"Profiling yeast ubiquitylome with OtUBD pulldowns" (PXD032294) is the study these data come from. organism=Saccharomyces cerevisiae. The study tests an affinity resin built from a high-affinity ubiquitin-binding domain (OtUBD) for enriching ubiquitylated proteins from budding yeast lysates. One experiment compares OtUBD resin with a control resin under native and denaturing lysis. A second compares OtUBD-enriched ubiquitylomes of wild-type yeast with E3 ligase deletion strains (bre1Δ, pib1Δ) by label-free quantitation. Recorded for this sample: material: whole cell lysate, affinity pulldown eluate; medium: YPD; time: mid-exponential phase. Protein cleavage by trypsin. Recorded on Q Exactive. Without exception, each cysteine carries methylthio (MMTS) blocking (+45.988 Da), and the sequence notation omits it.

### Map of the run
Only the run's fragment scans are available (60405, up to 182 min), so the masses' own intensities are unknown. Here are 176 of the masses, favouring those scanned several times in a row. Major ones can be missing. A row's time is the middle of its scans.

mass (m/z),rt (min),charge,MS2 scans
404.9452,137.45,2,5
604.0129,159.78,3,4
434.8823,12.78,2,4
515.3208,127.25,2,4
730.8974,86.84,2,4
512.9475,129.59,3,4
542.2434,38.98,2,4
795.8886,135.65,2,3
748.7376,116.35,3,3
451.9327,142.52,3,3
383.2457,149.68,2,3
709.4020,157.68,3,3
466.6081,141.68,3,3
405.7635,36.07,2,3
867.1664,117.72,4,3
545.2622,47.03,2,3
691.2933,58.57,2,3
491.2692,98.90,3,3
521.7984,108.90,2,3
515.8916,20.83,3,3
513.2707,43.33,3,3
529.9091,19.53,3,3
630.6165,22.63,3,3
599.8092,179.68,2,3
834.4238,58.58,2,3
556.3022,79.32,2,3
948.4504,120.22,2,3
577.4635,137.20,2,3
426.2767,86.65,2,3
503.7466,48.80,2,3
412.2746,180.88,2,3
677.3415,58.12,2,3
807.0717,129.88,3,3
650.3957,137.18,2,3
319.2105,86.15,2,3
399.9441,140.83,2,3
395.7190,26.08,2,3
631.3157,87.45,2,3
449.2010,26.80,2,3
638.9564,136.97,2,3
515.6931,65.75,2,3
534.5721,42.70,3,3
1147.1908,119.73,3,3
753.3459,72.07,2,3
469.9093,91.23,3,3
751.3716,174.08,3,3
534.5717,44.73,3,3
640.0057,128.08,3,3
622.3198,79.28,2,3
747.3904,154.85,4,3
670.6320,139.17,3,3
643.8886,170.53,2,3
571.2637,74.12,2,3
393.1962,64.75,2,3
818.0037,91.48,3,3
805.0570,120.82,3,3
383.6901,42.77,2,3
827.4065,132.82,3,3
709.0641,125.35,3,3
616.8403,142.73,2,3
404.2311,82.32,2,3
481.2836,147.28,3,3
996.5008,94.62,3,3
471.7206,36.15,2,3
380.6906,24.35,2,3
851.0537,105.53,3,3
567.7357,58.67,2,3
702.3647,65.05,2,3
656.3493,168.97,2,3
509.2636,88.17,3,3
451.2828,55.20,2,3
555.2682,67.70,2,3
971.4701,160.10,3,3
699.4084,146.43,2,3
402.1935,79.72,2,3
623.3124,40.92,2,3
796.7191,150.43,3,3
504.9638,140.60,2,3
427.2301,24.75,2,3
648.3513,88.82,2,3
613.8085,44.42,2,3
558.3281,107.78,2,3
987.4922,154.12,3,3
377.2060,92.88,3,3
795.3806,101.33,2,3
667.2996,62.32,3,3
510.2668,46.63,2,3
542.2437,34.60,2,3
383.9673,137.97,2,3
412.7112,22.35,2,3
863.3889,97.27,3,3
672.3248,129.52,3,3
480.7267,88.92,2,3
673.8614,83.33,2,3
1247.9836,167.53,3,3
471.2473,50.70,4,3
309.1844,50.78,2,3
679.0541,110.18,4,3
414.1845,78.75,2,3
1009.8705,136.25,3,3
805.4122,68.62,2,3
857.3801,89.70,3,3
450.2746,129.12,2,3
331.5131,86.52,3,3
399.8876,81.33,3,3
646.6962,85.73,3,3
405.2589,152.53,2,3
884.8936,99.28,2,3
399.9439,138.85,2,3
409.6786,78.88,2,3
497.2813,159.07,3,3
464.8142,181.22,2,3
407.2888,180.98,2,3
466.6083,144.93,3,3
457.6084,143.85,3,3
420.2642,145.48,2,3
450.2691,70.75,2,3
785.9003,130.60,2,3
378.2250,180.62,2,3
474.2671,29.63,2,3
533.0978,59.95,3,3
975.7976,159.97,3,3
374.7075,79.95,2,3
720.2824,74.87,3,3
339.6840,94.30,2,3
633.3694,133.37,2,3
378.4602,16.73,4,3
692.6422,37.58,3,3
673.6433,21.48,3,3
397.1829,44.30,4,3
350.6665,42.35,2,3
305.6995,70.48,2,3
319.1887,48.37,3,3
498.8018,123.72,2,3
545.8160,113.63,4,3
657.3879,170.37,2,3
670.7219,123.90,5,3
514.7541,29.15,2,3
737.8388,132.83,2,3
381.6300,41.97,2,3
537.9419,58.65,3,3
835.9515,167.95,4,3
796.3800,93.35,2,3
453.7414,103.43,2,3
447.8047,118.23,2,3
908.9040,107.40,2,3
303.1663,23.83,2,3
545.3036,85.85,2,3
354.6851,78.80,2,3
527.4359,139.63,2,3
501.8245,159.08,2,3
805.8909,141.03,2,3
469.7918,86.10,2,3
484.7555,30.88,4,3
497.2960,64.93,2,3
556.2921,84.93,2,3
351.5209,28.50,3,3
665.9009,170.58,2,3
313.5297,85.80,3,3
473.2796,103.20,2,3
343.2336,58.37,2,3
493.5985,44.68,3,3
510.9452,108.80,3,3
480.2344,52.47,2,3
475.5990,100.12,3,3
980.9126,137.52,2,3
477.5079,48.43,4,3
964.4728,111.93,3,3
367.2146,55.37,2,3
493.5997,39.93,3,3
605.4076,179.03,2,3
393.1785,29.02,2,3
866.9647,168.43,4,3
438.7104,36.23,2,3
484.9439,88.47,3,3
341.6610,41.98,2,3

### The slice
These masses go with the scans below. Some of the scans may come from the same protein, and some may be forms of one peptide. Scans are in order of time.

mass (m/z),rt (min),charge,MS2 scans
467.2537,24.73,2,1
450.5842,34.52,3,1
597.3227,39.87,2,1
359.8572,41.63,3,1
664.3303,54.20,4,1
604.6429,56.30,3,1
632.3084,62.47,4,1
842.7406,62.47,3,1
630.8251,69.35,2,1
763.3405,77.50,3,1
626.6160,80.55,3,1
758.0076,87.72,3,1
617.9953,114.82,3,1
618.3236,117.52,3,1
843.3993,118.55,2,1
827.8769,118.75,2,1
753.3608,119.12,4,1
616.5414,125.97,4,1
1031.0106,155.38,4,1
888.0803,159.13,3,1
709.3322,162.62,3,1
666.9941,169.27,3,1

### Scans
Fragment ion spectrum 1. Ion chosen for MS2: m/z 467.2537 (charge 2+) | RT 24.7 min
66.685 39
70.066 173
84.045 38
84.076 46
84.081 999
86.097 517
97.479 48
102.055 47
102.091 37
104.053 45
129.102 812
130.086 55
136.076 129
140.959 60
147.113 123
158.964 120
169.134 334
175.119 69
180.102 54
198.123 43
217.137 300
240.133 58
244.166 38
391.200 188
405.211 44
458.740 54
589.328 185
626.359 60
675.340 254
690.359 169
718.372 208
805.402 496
Best candidate: KSELATER, firm, 99%
From: High-affinity nicotinic acid transporter (TNA1, P53322)
Peak labels:
y(1)+ +R: 175.119
y(3)+ +TE: 405.211
y(5)+ +LA: 589.328
y(6)+ +E: 718.372
y(7)+ +S: 805.402
b(2)-H2O+: 198.123
precursor-NH3++: 458.740
immonium E-H2O: 84.045
immonium K-NH3: 84.081
immonium L/I: 86.097
immonium E: 102.055

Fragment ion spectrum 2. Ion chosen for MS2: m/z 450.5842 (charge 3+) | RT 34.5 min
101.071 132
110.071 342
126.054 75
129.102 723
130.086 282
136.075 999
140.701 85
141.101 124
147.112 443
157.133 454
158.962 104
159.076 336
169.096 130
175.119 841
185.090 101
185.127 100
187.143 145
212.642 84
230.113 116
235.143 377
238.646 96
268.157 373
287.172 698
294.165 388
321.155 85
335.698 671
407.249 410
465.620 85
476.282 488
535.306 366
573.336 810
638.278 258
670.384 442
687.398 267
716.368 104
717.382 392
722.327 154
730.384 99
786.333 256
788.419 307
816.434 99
Best candidate: RHLQVNNNNLK, firm, 99%
From: Uncharacterized protein YHR097C (YHR097C, P38809)
Peak labels:
y(1)+ +K: 147.112
y(6)+: 716.368
b(2)+ +RH: 294.165
b(3)+ +L: 407.249
b(4)+ +Q: 535.306
b(4)++: 268.157
y(1)-H2O+: 129.102
y(1)-NH3+: 130.086
immonium Q: 101.071
immonium H: 110.071

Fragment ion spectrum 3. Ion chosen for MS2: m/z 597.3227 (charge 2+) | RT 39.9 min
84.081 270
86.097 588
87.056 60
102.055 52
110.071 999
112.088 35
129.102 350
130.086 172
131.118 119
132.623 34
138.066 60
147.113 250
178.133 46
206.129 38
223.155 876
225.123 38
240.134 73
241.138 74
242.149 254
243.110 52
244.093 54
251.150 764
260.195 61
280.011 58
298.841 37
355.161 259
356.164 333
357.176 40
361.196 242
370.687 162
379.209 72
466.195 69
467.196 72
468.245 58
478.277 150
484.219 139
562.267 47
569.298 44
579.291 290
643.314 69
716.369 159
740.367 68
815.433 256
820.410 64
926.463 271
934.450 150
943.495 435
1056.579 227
Against scan 2, the neutral mass is about 156.10 Da lighter. The peaks in common include scan 2's y(1)+ and y(6)+. Shifted by that mass: scan 2's b(3)+ to 251.150 (b(2)+ here), b(4)+ to 379.209 (b(3)+ here).
Best candidate: HLQVNNNNLK, firm, 99%
From: Uncharacterized protein YHR097C (YHR097C, P38809)
Peak labels:
y(1)+ +K: 147.113
y(2)+ +L: 260.195
y(6)+: 716.369
y(7)+ +V: 815.433
y(8)+ +Q: 943.495
y(9)+ +L: 1056.579
b(2)+ +HL: 251.150
b(3)+ +Q: 379.209
b(4)+ +V: 478.277
b(7)+ +NNN: 820.410
b(8)+ +N: 934.450
y(1)-H2O+: 129.102
y(1)-NH3+: 130.086
y(8)-NH3+: 926.463
b(3)-H2O+: 361.196
a(2)+: 223.155
internal-LQ: 242.149
immonium K-NH3: 84.081
immonium L/I: 86.097
immonium N: 87.056
immonium H: 110.071

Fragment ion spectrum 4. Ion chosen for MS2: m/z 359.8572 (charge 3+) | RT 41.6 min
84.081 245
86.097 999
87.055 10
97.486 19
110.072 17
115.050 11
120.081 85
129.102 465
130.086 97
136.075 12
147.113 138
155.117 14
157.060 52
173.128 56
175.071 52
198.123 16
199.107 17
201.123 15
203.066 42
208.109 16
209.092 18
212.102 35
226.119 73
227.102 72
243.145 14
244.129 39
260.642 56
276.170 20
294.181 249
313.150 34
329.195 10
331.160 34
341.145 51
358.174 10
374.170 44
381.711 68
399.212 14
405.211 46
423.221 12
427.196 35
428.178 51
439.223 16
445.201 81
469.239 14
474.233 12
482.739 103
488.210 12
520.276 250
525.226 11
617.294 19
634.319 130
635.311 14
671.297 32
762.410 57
Best candidate: LSDKNPEFK, firm, 99%
From: High-affinity nicotinic acid transporter (TNA1, P53322)
Peak labels:
y(1)+ +K: 147.113
y(2)+ +F: 294.181
y(3)+ +E: 423.221
y(4)+ +P: 520.276
y(4)++: 260.642
y(5)+ +N: 634.319
y(6)+ +K: 762.410
y(6)++: 381.711
y(7)++ +D: 439.223
y(8)++ +S: 482.739
b(2)+ +LS: 201.123
y(1)-H2O+: 129.102
y(1)-NH3+: 130.086
y(2)-H2O+: 276.170
y(3)-H2O+: 405.211
y(5)-NH3+: 617.294
a(2)+: 173.128
internal-SD-CO: 175.071
internal-PE-CO: 199.107
internal-SD: 203.066
internal-PE-H2O: 209.092
internal-NP: 212.102
internal-PE: 227.102
internal-KN: 243.145
internal-DK: 244.129
internal-SDK-H2O: 313.150
internal-SDK: 331.160
internal-NPE: 341.145
internal-DKN: 358.174
internal-PEF: 374.170
internal-SDKN: 445.201
internal-KNPE: 469.239
internal-NPEF: 488.210
immonium K-NH3: 84.081
immonium L/I: 86.097
immonium N: 87.055
immonium F: 120.081

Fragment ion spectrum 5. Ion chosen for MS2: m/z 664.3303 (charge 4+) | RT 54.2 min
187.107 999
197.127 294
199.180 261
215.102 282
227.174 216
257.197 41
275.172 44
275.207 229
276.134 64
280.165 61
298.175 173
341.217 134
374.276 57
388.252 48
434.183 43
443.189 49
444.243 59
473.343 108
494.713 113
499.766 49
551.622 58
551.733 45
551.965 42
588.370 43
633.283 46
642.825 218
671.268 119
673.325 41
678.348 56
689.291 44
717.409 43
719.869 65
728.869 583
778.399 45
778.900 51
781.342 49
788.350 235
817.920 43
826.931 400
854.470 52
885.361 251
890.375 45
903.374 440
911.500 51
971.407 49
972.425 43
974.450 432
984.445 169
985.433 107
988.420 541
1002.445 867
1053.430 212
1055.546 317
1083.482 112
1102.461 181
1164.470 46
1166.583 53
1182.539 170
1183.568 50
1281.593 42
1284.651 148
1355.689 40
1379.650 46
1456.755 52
Best candidate: DVDDNRTSVPVTATQGSGHEDVVKK, firm, 99%
From: Uncharacterized protein YHR097C (YHR097C, P38809)
Peak labels:
y(2)+ +KK: 275.207
y(3)+ +V: 374.276
y(4)+ +V: 473.343
y(5)+ +D: 588.370
y(6)+ +E: 717.409
y(7)+ +H: 854.470
y(8)+ +G: 911.500
y(9)++ +S: 499.766
y(10)+ +G: 1055.546
y(12)+ +TQ: 1284.651
y(12)++: 642.825
y(13)+ +A: 1355.689
y(13)++: 678.348
y(14)++ +T: 728.869
y(15)++ +V: 778.399
y(16)++ +P: 826.931
y(16)+++: 551.622
b(2)+ +DV: 215.102
b(8)+: 903.374
b(9)+ +V: 1002.445
y(2)-H2O+: 257.197
y(11)-NH3+: 1166.583
y(14)-H2O++: 719.869
y(16)-H2O++: 817.920
b(8)-H2O+: 885.361
b(8)-H2O++: 443.189
b(9)-H2O+: 984.445
b(12)-H2O+: 1281.593
a(2)+: 187.107
a(9)+: 974.450
internal-VP: 197.127
internal-PVT-H2O: 280.165
internal-PVT: 298.175
y(15)++ iso1: 778.900

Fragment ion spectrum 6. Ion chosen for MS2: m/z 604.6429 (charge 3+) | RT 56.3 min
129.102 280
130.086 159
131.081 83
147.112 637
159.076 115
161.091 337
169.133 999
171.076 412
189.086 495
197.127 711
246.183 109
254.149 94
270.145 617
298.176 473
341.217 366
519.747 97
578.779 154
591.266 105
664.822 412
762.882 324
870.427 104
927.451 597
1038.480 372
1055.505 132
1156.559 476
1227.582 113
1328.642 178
Best candidate: TSVPVTATQGSGHEDVVK, firm, 99%
From: Uncharacterized protein YHR097C (YHR097C, P38809)
Peak labels:
y(1)+ +K: 147.112
y(2)+ +V: 246.183
y(8)+: 870.427
y(9)+ +G: 927.451
y(10)+ +Q: 1055.505
y(11)+ +T: 1156.559
y(11)++: 578.779
y(12)+ +A: 1227.582
y(13)+ +T: 1328.642
y(13)++: 664.822
y(15)++ +PV: 762.882
b(2)+ +TS: 189.086
y(1)-H2O+: 129.102
y(1)-NH3+: 130.086
y(10)-NH3+: 1038.480
y(10)-NH3++: 519.747
b(2)-H2O+: 171.076
b(3)-H2O+: 270.145
a(2)+: 161.091
internal-VP-CO: 169.133
internal-VP: 197.127
internal-PVT: 298.176

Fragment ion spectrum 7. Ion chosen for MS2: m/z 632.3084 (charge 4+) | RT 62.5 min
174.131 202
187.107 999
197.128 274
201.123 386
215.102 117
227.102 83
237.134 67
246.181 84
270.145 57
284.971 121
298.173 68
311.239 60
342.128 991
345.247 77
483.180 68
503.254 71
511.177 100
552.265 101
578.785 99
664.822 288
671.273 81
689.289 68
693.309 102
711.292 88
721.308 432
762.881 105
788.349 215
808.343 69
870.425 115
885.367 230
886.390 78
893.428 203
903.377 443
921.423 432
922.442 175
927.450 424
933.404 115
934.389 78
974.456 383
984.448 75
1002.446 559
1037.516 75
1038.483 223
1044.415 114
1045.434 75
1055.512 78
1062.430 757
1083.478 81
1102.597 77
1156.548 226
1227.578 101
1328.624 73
Compared with scan 5, the neutral mass is about 128.09 Da lighter. Recurring here: that scan's b(2)+, b(8)+ and b(9)+. Shifted by that mass, divided by the ion's charge: that scan's y(3)+ to 246.181 (y(2)+ here), y(4)+ to 345.247 (y(3)+ here), y(10)+ to 927.450 (y(9)+ here), y(12)+ to 1156.548 (y(11)+ here), y(12)++ to 578.785 (y(11)++ here).
Best candidate: DVDDNRTSVPVTATQGSGHEDVVK, good, 90%
From: Uncharacterized protein YHR097C (YHR097C, P38809)
Peak labels:
y(2)+ +VK: 246.181
y(3)+ +V: 345.247
y(8)+: 870.425
y(9)+ +G: 927.450
y(10)+ +Q: 1055.512
y(11)+ +T: 1156.548
y(11)++: 578.785
y(12)+ +A: 1227.578
y(13)+ +T: 1328.624
y(13)++: 664.822
y(15)++ +PV: 762.881
b(2)+ +DV: 215.102
b(8)+: 903.377
b(9)+ +V: 1002.446
y(10)-NH3+: 1038.483
b(8)-H2O+: 885.367
b(9)-H2O+: 984.448
a(2)+: 187.107
a(9)+: 974.456
internal-VP: 197.128
internal-VT: 201.123
internal-PVT: 298.173

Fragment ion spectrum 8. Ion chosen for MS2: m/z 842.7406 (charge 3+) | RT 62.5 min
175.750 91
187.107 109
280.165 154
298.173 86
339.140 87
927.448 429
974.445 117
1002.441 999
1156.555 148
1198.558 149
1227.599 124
The same neutral mass as scan 7, in a different charge state and at about the same time. The peaks in common include scan 7's b(9)+, y(9)+, y(11)+ and y(12)+.
Best candidate: DVDDNRTSVPVTATQGSGHEDVVK, tentative, 60%
From: Uncharacterized protein YHR097C (YHR097C, P38809), if the peptide is right
Peak labels:
y(9)+: 927.448
y(11)+ +TQ: 1156.555
y(12)+ +A: 1227.599
b(9)+: 1002.441
b(11)+ +PV: 1198.558
a(2)+: 187.107
a(9)+: 974.445
internal-PVT-H2O: 280.165
internal-PVT: 298.173
internal-GSGH: 339.140

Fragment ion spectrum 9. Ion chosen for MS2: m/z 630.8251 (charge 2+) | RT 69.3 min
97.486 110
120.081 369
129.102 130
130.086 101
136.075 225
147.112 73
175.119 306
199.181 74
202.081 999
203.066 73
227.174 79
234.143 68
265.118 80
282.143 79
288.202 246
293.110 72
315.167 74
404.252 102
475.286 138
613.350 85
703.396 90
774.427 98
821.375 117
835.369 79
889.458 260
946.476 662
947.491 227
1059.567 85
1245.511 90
Best candidate: SNIGN[Deamidated]AEVAGLSK, firm, 99%
From: High-affinity nicotinic acid transporter (TNA1, P53322)
Peak labels:
y(1)+ +K: 147.112
y(2)+ +S: 234.143
y(4)+ +GL: 404.252
y(5)+ +A: 475.286
y(7)+ +EV: 703.396
y(8)+ +A: 774.427
y(9)+ +N[Deamidated]: 889.458
y(10)+ +G: 946.476
y(11)+ +I: 1059.567
b(2)+ +SN: 202.081
b(3)+ +I: 315.167
y(1)-H2O+: 129.102
y(1)-NH3+: 130.086

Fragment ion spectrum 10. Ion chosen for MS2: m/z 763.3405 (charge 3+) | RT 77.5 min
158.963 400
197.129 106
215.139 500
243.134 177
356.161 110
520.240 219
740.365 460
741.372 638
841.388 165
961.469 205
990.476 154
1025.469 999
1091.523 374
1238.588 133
Best candidate: EIMATTTDDDGIPSPSHPM[Oxidation]EK, tentative, 60%
From: High-affinity nicotinic acid transporter (TNA1, P53322), if the peptide is right
Peak labels:
y(4)+: 520.240
y(7)+ +PSH: 841.388
y(9)+ +PS: 1025.469
b(2)+ +EI: 243.134
y(9)-CH4SO+: 961.469
b(3)-H2O+: 356.161
a(2)+: 215.139

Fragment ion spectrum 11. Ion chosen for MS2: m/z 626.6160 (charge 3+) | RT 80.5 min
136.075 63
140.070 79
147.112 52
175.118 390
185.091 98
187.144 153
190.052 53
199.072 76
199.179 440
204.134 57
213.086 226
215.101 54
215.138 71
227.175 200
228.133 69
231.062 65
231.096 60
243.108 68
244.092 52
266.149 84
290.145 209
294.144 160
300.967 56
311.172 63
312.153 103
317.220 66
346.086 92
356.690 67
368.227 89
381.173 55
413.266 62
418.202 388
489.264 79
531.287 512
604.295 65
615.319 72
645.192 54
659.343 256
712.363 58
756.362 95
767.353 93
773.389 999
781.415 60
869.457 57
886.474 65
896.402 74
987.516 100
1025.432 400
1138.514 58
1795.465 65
Best candidate: ETVDDDSETLNQLQDR, firm, 99%
From: Uncharacterized protein YHR097C (YHR097C, P38809)
Peak labels:
y(1)+ +R: 175.118
y(2)+ +D: 290.145
y(3)+ +Q: 418.202
y(4)+ +L: 531.287
y(4)++: 266.149
y(5)+ +Q: 659.343
y(6)+ +N: 773.389
y(7)+ +L: 886.474
y(8)+ +T: 987.516
b(2)+ +ET: 231.096
y(6)-NH3+: 756.362
b(2)-H2O+: 213.086
b(3)-H2O+: 312.153
internal-TL-CO: 187.144
internal-VD: 215.101
internal-TL: 215.138
internal-LN: 228.133
internal-DD: 231.062
internal-NQ: 243.108
internal-QD: 244.092
internal-DDD: 346.086

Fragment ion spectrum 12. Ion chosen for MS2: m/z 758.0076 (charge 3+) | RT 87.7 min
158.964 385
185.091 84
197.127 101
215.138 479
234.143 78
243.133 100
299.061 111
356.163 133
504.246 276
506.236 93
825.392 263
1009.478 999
Best candidate: EIMATTTDDDGIPSPSHPMEK, tentative, 60%
From: High-affinity nicotinic acid transporter (TNA1, P53322), if the peptide is right
Peak labels:
y(4)+: 504.246
y(7)+ +PSH: 825.392
y(9)+ +PS: 1009.478
b(2)+ +EI: 243.133
b(3)-H2O+: 356.163
a(2)+: 215.138
internal-PS: 185.091
internal-PSPSH: 506.236

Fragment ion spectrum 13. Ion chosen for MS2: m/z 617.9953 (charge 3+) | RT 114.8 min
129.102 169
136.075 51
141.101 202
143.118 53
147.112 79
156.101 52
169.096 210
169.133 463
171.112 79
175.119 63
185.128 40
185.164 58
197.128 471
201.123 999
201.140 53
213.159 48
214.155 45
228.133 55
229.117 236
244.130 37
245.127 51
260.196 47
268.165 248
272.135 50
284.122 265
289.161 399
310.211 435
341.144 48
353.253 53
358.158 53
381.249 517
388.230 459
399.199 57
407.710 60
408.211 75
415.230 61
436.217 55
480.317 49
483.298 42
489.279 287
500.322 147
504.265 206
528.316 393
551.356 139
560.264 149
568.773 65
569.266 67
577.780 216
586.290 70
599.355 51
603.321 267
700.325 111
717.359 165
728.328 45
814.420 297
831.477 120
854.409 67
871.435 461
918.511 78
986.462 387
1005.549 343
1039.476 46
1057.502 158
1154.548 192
Best candidate: VAPVLAFPADGPNNTVGGR, firm, 99%
From: Uncharacterized protein YHR097C (YHR097C, P38809)
Peak labels:
y(1)+ +R: 175.119
y(3)+ +GG: 289.161
y(4)+ +V: 388.230
y(5)+ +T: 489.279
y(6)+ +N: 603.321
y(7)+ +N: 717.359
y(8)+ +P: 814.420
y(8)++: 407.710
y(9)+ +G: 871.435
y(9)++: 436.217
y(10)+ +D: 986.462
y(11)+ +A: 1057.502
y(12)+ +P: 1154.548
y(12)++: 577.780
b(2)+ +VA: 171.112
b(3)+ +P: 268.165
b(5)+ +VL: 480.317
b(6)+ +A: 551.356
y(3)-NH3+: 272.135
y(6)-NH3+: 586.290
y(7)-NH3+: 700.325
y(8)-NH3++: 399.199
y(9)-NH3+: 854.409
y(11)-H2O+: 1039.476
y(12)-H2O++: 568.773
y(12)-NH3++: 569.266
a(2)+: 143.118
internal-AP-CO: 141.101
internal-AP: 169.096
internal-PV-CO: 169.133
internal-LA: 185.128
internal-VL-CO: 185.164
internal-PV: 197.128
internal-TV: 201.123
internal-VL: 213.159
internal-FP: 245.127
internal-PAD: 284.122
internal-PVL: 310.211
internal-PADG: 341.144
internal-APVL: 381.249
internal-PVLAF: 528.316

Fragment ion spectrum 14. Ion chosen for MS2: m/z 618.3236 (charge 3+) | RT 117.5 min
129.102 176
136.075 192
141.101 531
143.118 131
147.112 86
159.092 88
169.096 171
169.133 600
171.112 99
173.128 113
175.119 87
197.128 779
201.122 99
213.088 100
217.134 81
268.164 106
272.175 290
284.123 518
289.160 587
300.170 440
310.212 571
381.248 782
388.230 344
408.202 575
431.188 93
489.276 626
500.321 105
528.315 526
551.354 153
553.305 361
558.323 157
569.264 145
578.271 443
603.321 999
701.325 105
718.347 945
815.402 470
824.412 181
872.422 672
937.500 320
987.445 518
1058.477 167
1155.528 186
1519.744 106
Against scan 13, this peptide measures about 0.98 Da heavier. Recurring here: that scan's b(2)+, b(3)+, b(6)+, y(1)+, y(3)+, y(4)+, y(5)+ and y(6)+. Moved by the same mass, divided by the ion's charge: scan 13's y(7)+ to 718.347, y(8)+ to 815.402, y(8)++ to 408.202, y(9)+ to 872.422, y(10)+ to 987.445.
Best candidate: VAPVLAFPADGPN[Deamidated]NTVGGR, good, 90%; else VAPVLAFPADGPNN[Deamidated]TVGGR, speculative, 5%
The peaks do not settle the modification site.
From: Uncharacterized protein YHR097C (YHR097C, P38809)
Peak labels (first sequence):
y(1)+ +R: 175.119
y(3)+ +GG: 289.160
y(4)+ +V: 388.230
y(5)+ +T: 489.276
y(6)+ +N: 603.321
y(7)+ +N[Deamidated]: 718.347
y(8)+ +P: 815.402
y(8)++: 408.202
y(9)+ +G: 872.422
y(10)+ +D: 987.445
y(11)+ +A: 1058.477
y(12)+ +P: 1155.528
y(12)++: 578.271
b(2)+ +VA: 171.112
b(3)+ +P: 268.164
b(6)+ +VLA: 551.354
y(7)-NH3+: 701.325
y(12)-H2O++: 569.264
a(2)+: 143.118
internal-AP-CO: 141.101
internal-AP: 169.096
internal-PV-CO: 169.133
internal-TV-CO: 173.128
internal-PV: 197.128
internal-TV: 201.122
internal-PN[Deamidated]: 213.088
internal-PAD: 284.123
internal-PVL: 310.212
internal-APVL: 381.248
internal-FPAD: 431.188
internal-PVLAF: 528.315

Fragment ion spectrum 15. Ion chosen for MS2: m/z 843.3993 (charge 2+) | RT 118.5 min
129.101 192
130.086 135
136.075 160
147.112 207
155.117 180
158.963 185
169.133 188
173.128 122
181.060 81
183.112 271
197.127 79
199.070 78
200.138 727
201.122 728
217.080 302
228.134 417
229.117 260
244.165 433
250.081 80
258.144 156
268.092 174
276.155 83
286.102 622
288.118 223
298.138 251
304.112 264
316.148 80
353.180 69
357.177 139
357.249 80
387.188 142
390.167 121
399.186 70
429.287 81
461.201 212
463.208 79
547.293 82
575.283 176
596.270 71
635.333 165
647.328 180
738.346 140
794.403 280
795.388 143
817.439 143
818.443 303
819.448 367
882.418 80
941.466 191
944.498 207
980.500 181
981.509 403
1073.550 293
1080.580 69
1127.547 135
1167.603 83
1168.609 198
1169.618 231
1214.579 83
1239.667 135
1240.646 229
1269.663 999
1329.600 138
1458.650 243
Best candidate: NLEDSWFFNKEEK, good, 90%
From: High-affinity nicotinic acid transporter (TNA1, P53322)
Peak labels:
y(1)+ +K: 147.112
y(2)+ +E: 276.155
y(5)+ +NKE: 647.328
y(6)+ +F: 794.403
y(7)+ +F: 941.466
y(8)+ +W: 1127.547
y(9)+ +S: 1214.579
y(10)+ +D: 1329.600
y(11)+ +E: 1458.650
b(2)+ +NL: 228.134
b(3)+ +E: 357.177
y(1)-H2O+: 129.101
y(1)-NH3+: 130.086
y(2)-H2O+: 258.144
y(3)-H2O+: 387.188
a(2)+: 200.138

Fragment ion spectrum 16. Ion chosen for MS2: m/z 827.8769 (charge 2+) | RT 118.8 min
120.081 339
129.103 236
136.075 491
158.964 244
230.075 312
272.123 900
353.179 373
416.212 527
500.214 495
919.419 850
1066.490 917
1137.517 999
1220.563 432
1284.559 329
Best candidate: EAAVM[Oxidation]AFGSIMDGPDK, good, 90%
From: Importin subunit beta-1 (KAP95, Q06142)
Peak labels:
y(4)+: 416.212
y(9)+: 919.419
y(10)+ +F: 1066.490
y(11)+ +A: 1137.517
y(12)+ +M[Oxidation]: 1284.559
b(3)+ +EAA: 272.123
y(1)-H2O+: 129.103
y(12)-CH4SO+: 1220.563
b(4)-H2O+: 353.179
b(5)-H2O+: 500.214
immonium F: 120.081

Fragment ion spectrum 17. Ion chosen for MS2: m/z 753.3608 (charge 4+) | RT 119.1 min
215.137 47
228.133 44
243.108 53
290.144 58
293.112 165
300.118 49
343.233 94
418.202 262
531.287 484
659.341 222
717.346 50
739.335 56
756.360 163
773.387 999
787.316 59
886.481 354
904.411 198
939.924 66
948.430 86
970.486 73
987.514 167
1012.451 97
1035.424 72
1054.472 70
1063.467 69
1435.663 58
Against scan 11, the neutral mass is about 1132.59 Da heavier. The peaks in common include scan 11's y(2)+, y(3)+, y(4)+, y(5)+, y(6)+, y(7)+ and y(8)+.
Best candidate: KSTLDEVFGRETVDDDSETLNQLQDR, good, 90%
From: Uncharacterized protein YHR097C (YHR097C, P38809)
Peak labels:
y(2)+ +DR: 290.144
y(3)+ +Q: 418.202
y(4)+ +L: 531.287
y(5)+ +Q: 659.341
y(6)+ +N: 773.387
y(7)+ +L: 886.481
y(8)+ +T: 987.514
b(16)++: 904.411
b(18)++ +SE: 1012.451
y(6)-NH3+: 756.360
y(8)-NH3+: 970.486
b(19)-NH3++: 1054.472
internal-TL: 215.137
internal-LN: 228.133
internal-NQ: 243.108

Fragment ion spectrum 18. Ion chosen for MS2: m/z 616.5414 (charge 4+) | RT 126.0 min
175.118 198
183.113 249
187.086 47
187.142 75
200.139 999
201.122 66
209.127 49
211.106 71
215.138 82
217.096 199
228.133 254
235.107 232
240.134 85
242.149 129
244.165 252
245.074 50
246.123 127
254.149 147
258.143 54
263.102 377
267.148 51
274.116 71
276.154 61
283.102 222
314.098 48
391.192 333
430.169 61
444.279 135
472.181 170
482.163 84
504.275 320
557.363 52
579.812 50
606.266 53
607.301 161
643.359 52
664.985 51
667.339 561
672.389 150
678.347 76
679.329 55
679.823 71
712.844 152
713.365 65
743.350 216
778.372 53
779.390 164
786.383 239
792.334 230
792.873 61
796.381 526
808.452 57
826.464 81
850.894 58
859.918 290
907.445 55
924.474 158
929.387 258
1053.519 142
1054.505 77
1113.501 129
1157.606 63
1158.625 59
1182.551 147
Relative to scan 15, the neutral mass is about 777.35 Da heavier. Recurring here: that scan's b(2)+. Moved by the same mass: that scan's y(1)+ to 924.474 (y(7)+ here), y(2)+ to 1053.519 (y(8)+ here).
Best candidate: NLEDSWFFNKEEKEYISER, firm, 99%
From: High-affinity nicotinic acid transporter (TNA1, P53322)
Peak labels:
y(1)+ +R: 175.118
y(3)+ +SE: 391.192
y(4)+ +I: 504.275
y(5)+ +Y: 667.339
y(6)+ +E: 796.381
y(7)+ +K: 924.474
y(8)+ +E: 1053.519
y(9)+ +E: 1182.551
y(11)++ +NK: 712.844
y(12)++ +F: 786.383
y(13)++ +F: 859.918
b(2)+ +NL: 228.133
y(6)-H2O+: 778.372
y(7)-NH3+: 907.445
b(2)-NH3+: 211.106
a(2)+: 200.139
internal-IS-H2O: 183.113
internal-IS: 201.122
internal-KE-H2O: 240.134
internal-ED: 245.074
internal-SW-CO: 246.123
internal-KE: 258.143
internal-SW: 274.116

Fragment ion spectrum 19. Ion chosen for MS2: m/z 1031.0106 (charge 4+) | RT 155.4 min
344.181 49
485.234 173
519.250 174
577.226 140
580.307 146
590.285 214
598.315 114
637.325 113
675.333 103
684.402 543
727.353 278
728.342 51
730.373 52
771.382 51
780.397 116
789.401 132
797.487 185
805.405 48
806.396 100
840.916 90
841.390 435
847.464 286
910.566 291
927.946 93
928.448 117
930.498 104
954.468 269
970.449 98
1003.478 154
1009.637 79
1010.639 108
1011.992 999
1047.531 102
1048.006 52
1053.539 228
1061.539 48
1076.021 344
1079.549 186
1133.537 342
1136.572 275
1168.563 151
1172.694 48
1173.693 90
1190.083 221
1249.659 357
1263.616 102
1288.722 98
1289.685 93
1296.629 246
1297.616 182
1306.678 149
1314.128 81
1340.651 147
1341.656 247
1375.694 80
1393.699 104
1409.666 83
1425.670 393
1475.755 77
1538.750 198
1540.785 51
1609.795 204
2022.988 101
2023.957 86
Best candidate: TELVHGPITMGLGSTTFLDGAPASSAAIEQDVINHAQESR, firm, 99%
From: Uncharacterized protein YHR097C (YHR097C, P38809)
Peak labels:
y(4)+: 519.250
y(5)+ +A: 590.285
y(6)+ +H: 727.353
y(7)+ +N: 841.390
y(8)+ +I: 954.468
y(9)+ +V: 1053.539
y(10)+ +D: 1168.563
y(11)+ +Q: 1296.629
y(12)+ +E: 1425.670
y(13)+ +I: 1538.750
y(14)+ +A: 1609.795
y(14)++: 805.405
y(15)++ +A: 840.916
y(17)++ +SS: 927.946
y(19)+ +PA: 2022.988
y(19)++: 1011.992
y(21)++ +GA: 1076.021
y(22)++ +D: 1133.537
y(23)++ +L: 1190.083
y(24)++ +F: 1263.616
y(25)++ +T: 1314.128
y(39)+++: 1340.651
b(3)+ +TEL: 344.181
b(5)+ +VH: 580.307
b(6)+ +G: 637.325
b(8)+ +PI: 847.464
b(10)+ +TM: 1079.549
b(11)+ +G: 1136.572
b(12)+ +L: 1249.659
b(13)+ +G: 1306.678
b(14)+ +S: 1393.699
y(19)-NH3++: 1003.478
b(9)-H2O+: 930.498
b(10)-H2O+: 1061.539
b(14)-H2O+: 1375.694
b(16)-H2O++: 789.401
internal-PASSAA: 485.234
y(17)++ iso1: 928.448

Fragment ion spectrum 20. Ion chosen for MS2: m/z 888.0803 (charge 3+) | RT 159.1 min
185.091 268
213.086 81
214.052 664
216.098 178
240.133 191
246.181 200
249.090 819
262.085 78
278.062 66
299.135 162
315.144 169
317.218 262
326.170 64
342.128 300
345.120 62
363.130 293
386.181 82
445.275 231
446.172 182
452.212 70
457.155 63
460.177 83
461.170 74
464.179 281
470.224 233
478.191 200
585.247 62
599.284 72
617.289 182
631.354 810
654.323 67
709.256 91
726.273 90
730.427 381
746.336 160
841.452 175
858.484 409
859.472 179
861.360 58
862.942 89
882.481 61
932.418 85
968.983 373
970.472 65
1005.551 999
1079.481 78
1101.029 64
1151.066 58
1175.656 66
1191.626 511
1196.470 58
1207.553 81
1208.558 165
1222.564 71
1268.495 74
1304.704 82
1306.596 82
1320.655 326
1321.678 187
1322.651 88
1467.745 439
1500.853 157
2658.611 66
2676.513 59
Best candidate: TM[Oxidation]NTFDPDEKFEWFQVWQAVK, firm, 99%
From: High-affinity nicotinic acid transporter (TNA1, P53322)
Peak labels:
y(2)+ +VK: 246.181
y(3)+ +A: 317.218
y(4)+ +Q: 445.275
y(5)+ +W: 631.354
y(6)+ +V: 730.427
y(7)+ +Q: 858.484
y(8)+ +F: 1005.551
y(9)+ +W: 1191.626
y(10)+ +E: 1320.655
y(11)+ +F: 1467.745
y(13)++ +EK: 862.942
y(15)++ +PD: 968.983
b(2)+ +TM[Oxidation]: 249.090
b(3)+ +N: 363.130
b(4)+ +T: 464.179
b(6)+ +FD: 726.273
y(7)-NH3+: 841.452
b(2)-CH4SO+: 185.091
b(3)-CH4SO+: 299.135
b(3)-H2O+: 345.120
b(4)-H2O+: 446.172
b(6)-NH3+: 709.256
internal-DP: 213.086
internal-NT: 216.098
internal-M[Oxidation]N: 262.085
internal-WQ: 315.144
internal-PDE: 342.128
internal-WQA: 386.181
internal-DPDE: 457.155
internal-PDEK: 470.224
internal-NTFD: 478.191
internal-PDEKF: 617.289
internal-PDEKFE: 746.336

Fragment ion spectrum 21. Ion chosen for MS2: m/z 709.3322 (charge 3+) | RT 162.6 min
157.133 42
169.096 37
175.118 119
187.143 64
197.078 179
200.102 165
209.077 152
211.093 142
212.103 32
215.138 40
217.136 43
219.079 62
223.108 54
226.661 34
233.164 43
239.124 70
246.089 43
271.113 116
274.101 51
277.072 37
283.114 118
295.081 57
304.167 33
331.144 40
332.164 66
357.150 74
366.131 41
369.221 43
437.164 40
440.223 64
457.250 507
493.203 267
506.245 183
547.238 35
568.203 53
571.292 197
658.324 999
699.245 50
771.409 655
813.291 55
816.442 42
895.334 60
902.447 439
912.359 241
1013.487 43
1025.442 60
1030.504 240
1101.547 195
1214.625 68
Best candidate: YSDAMMNVLAQMISNPNAR, firm, 99%
From: Importin subunit beta-1 (KAP95, Q06142)
Peak labels:
y(1)+ +R: 175.118
y(4)+ +PNA: 457.250
y(5)+ +N: 571.292
y(6)+ +S: 658.324
y(7)+ +I: 771.409
y(8)+ +M: 902.447
y(9)+ +Q: 1030.504
y(10)+ +A: 1101.547
y(11)+ +L: 1214.625
b(3)+ +YSD: 366.131
b(4)+ +A: 437.164
b(5)+ +M: 568.203
b(6)+ +M: 699.245
b(7)+ +N: 813.291
b(8)+ +V: 912.359
b(9)+ +L: 1025.442
y(4)-NH3+: 440.223
y(9)-NH3+: 1013.487
b(8)-NH3+: 895.334
a(2)+: 223.108
internal-AQ: 200.102
internal-NP: 212.103
internal-MN: 246.089
internal-SDA: 274.101
internal-AQM: 331.144
internal-MIS: 332.164

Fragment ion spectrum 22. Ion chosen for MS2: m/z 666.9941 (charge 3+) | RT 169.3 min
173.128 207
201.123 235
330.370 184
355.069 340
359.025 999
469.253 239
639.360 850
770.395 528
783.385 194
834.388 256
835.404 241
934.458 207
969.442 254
Best candidate: SPSSVEPVADM[Oxidation]LMGLFFR, good, 90%
From: Importin subunit beta-1 (KAP95, Q06142)
Peak labels:
y(3)+ +FFR: 469.253
y(5)+ +GL: 639.360
y(6)+ +M: 770.395
b(8)+: 783.385
b(10)+ +AD: 969.442

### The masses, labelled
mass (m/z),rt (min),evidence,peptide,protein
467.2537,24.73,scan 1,KSELATER,TNA1
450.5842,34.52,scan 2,RHLQVNNNNLK,YHR097C
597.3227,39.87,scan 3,HLQVNNNNLK,YHR097C
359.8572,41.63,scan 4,LSDKNPEFK,TNA1
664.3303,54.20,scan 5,DVDDNRTSVPVTATQGSGHEDVVKK,YHR097C
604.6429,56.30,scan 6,TSVPVTATQGSGHEDVVK,YHR097C
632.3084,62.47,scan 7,DVDDNRTSVPVTATQGSGHEDVVK,YHR097C
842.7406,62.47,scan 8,DVDDNRTSVPVTATQGSGHEDVVK (uncertain),"YHR097C, if the peptide is right"
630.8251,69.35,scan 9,SNIGN[Deamidated]AEVAGLSK,TNA1
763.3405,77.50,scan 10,EIMATTTDDDGIPSPSHPM[Oxidation]EK (uncertain),"TNA1, if the peptide is right"
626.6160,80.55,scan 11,ETVDDDSETLNQLQDR,YHR097C
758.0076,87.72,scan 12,EIMATTTDDDGIPSPSHPMEK (uncertain),"TNA1, if the peptide is right"
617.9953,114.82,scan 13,VAPVLAFPADGPNNTVGGR,YHR097C
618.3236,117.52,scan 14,VAPVLAFPADGPN[Deamidated]NTVGGR (site uncertain),YHR097C
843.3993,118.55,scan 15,NLEDSWFFNKEEK,TNA1
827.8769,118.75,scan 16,EAAVM[Oxidation]AFGSIMDGPDK,KAP95
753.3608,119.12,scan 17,KSTLDEVFGRETVDDDSETLNQLQDR,YHR097C
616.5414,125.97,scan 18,NLEDSWFFNKEEKEYISER,TNA1
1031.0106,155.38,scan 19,TELVHGPITMGLGSTTFLDGAPASSAAIEQDVINHAQESR,YHR097C
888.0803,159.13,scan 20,TM[Oxidation]NTFDPDEKFEWFQVWQAVK,TNA1
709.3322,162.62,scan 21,YSDAMMNVLAQMISNPNAR,KAP95
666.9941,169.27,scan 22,SPSSVEPVADM[Oxidation]LMGLFFR,KAP95

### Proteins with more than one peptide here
- Scans 1, 4, 9, 15, 18 and 20: 6 peptides of High-affinity nicotinic acid transporter (TNA1, P53322). These scans cover residues 54-61, 108-120, 274-292, 295-315 and 523-531 of its 534 residues. Scans 10 and 12 may belong here too.
- Scans 2, 3, 5, 6, 7, 11, 13, 14, 17 and 19: 9 peptides of Uncharacterized protein YHR097C (YHR097C, P38809). These scans cover residues 165-183, 187-212, 245-284, 299-309 and 322-346 of its 366 residues. Scan 8 may belong here too.
- Scans 16, 21 and 22: 3 peptides of Importin subunit beta-1 (KAP95, Q06142). These scans cover residues 387-402, 587-604 and 677-695 of its 861 residues.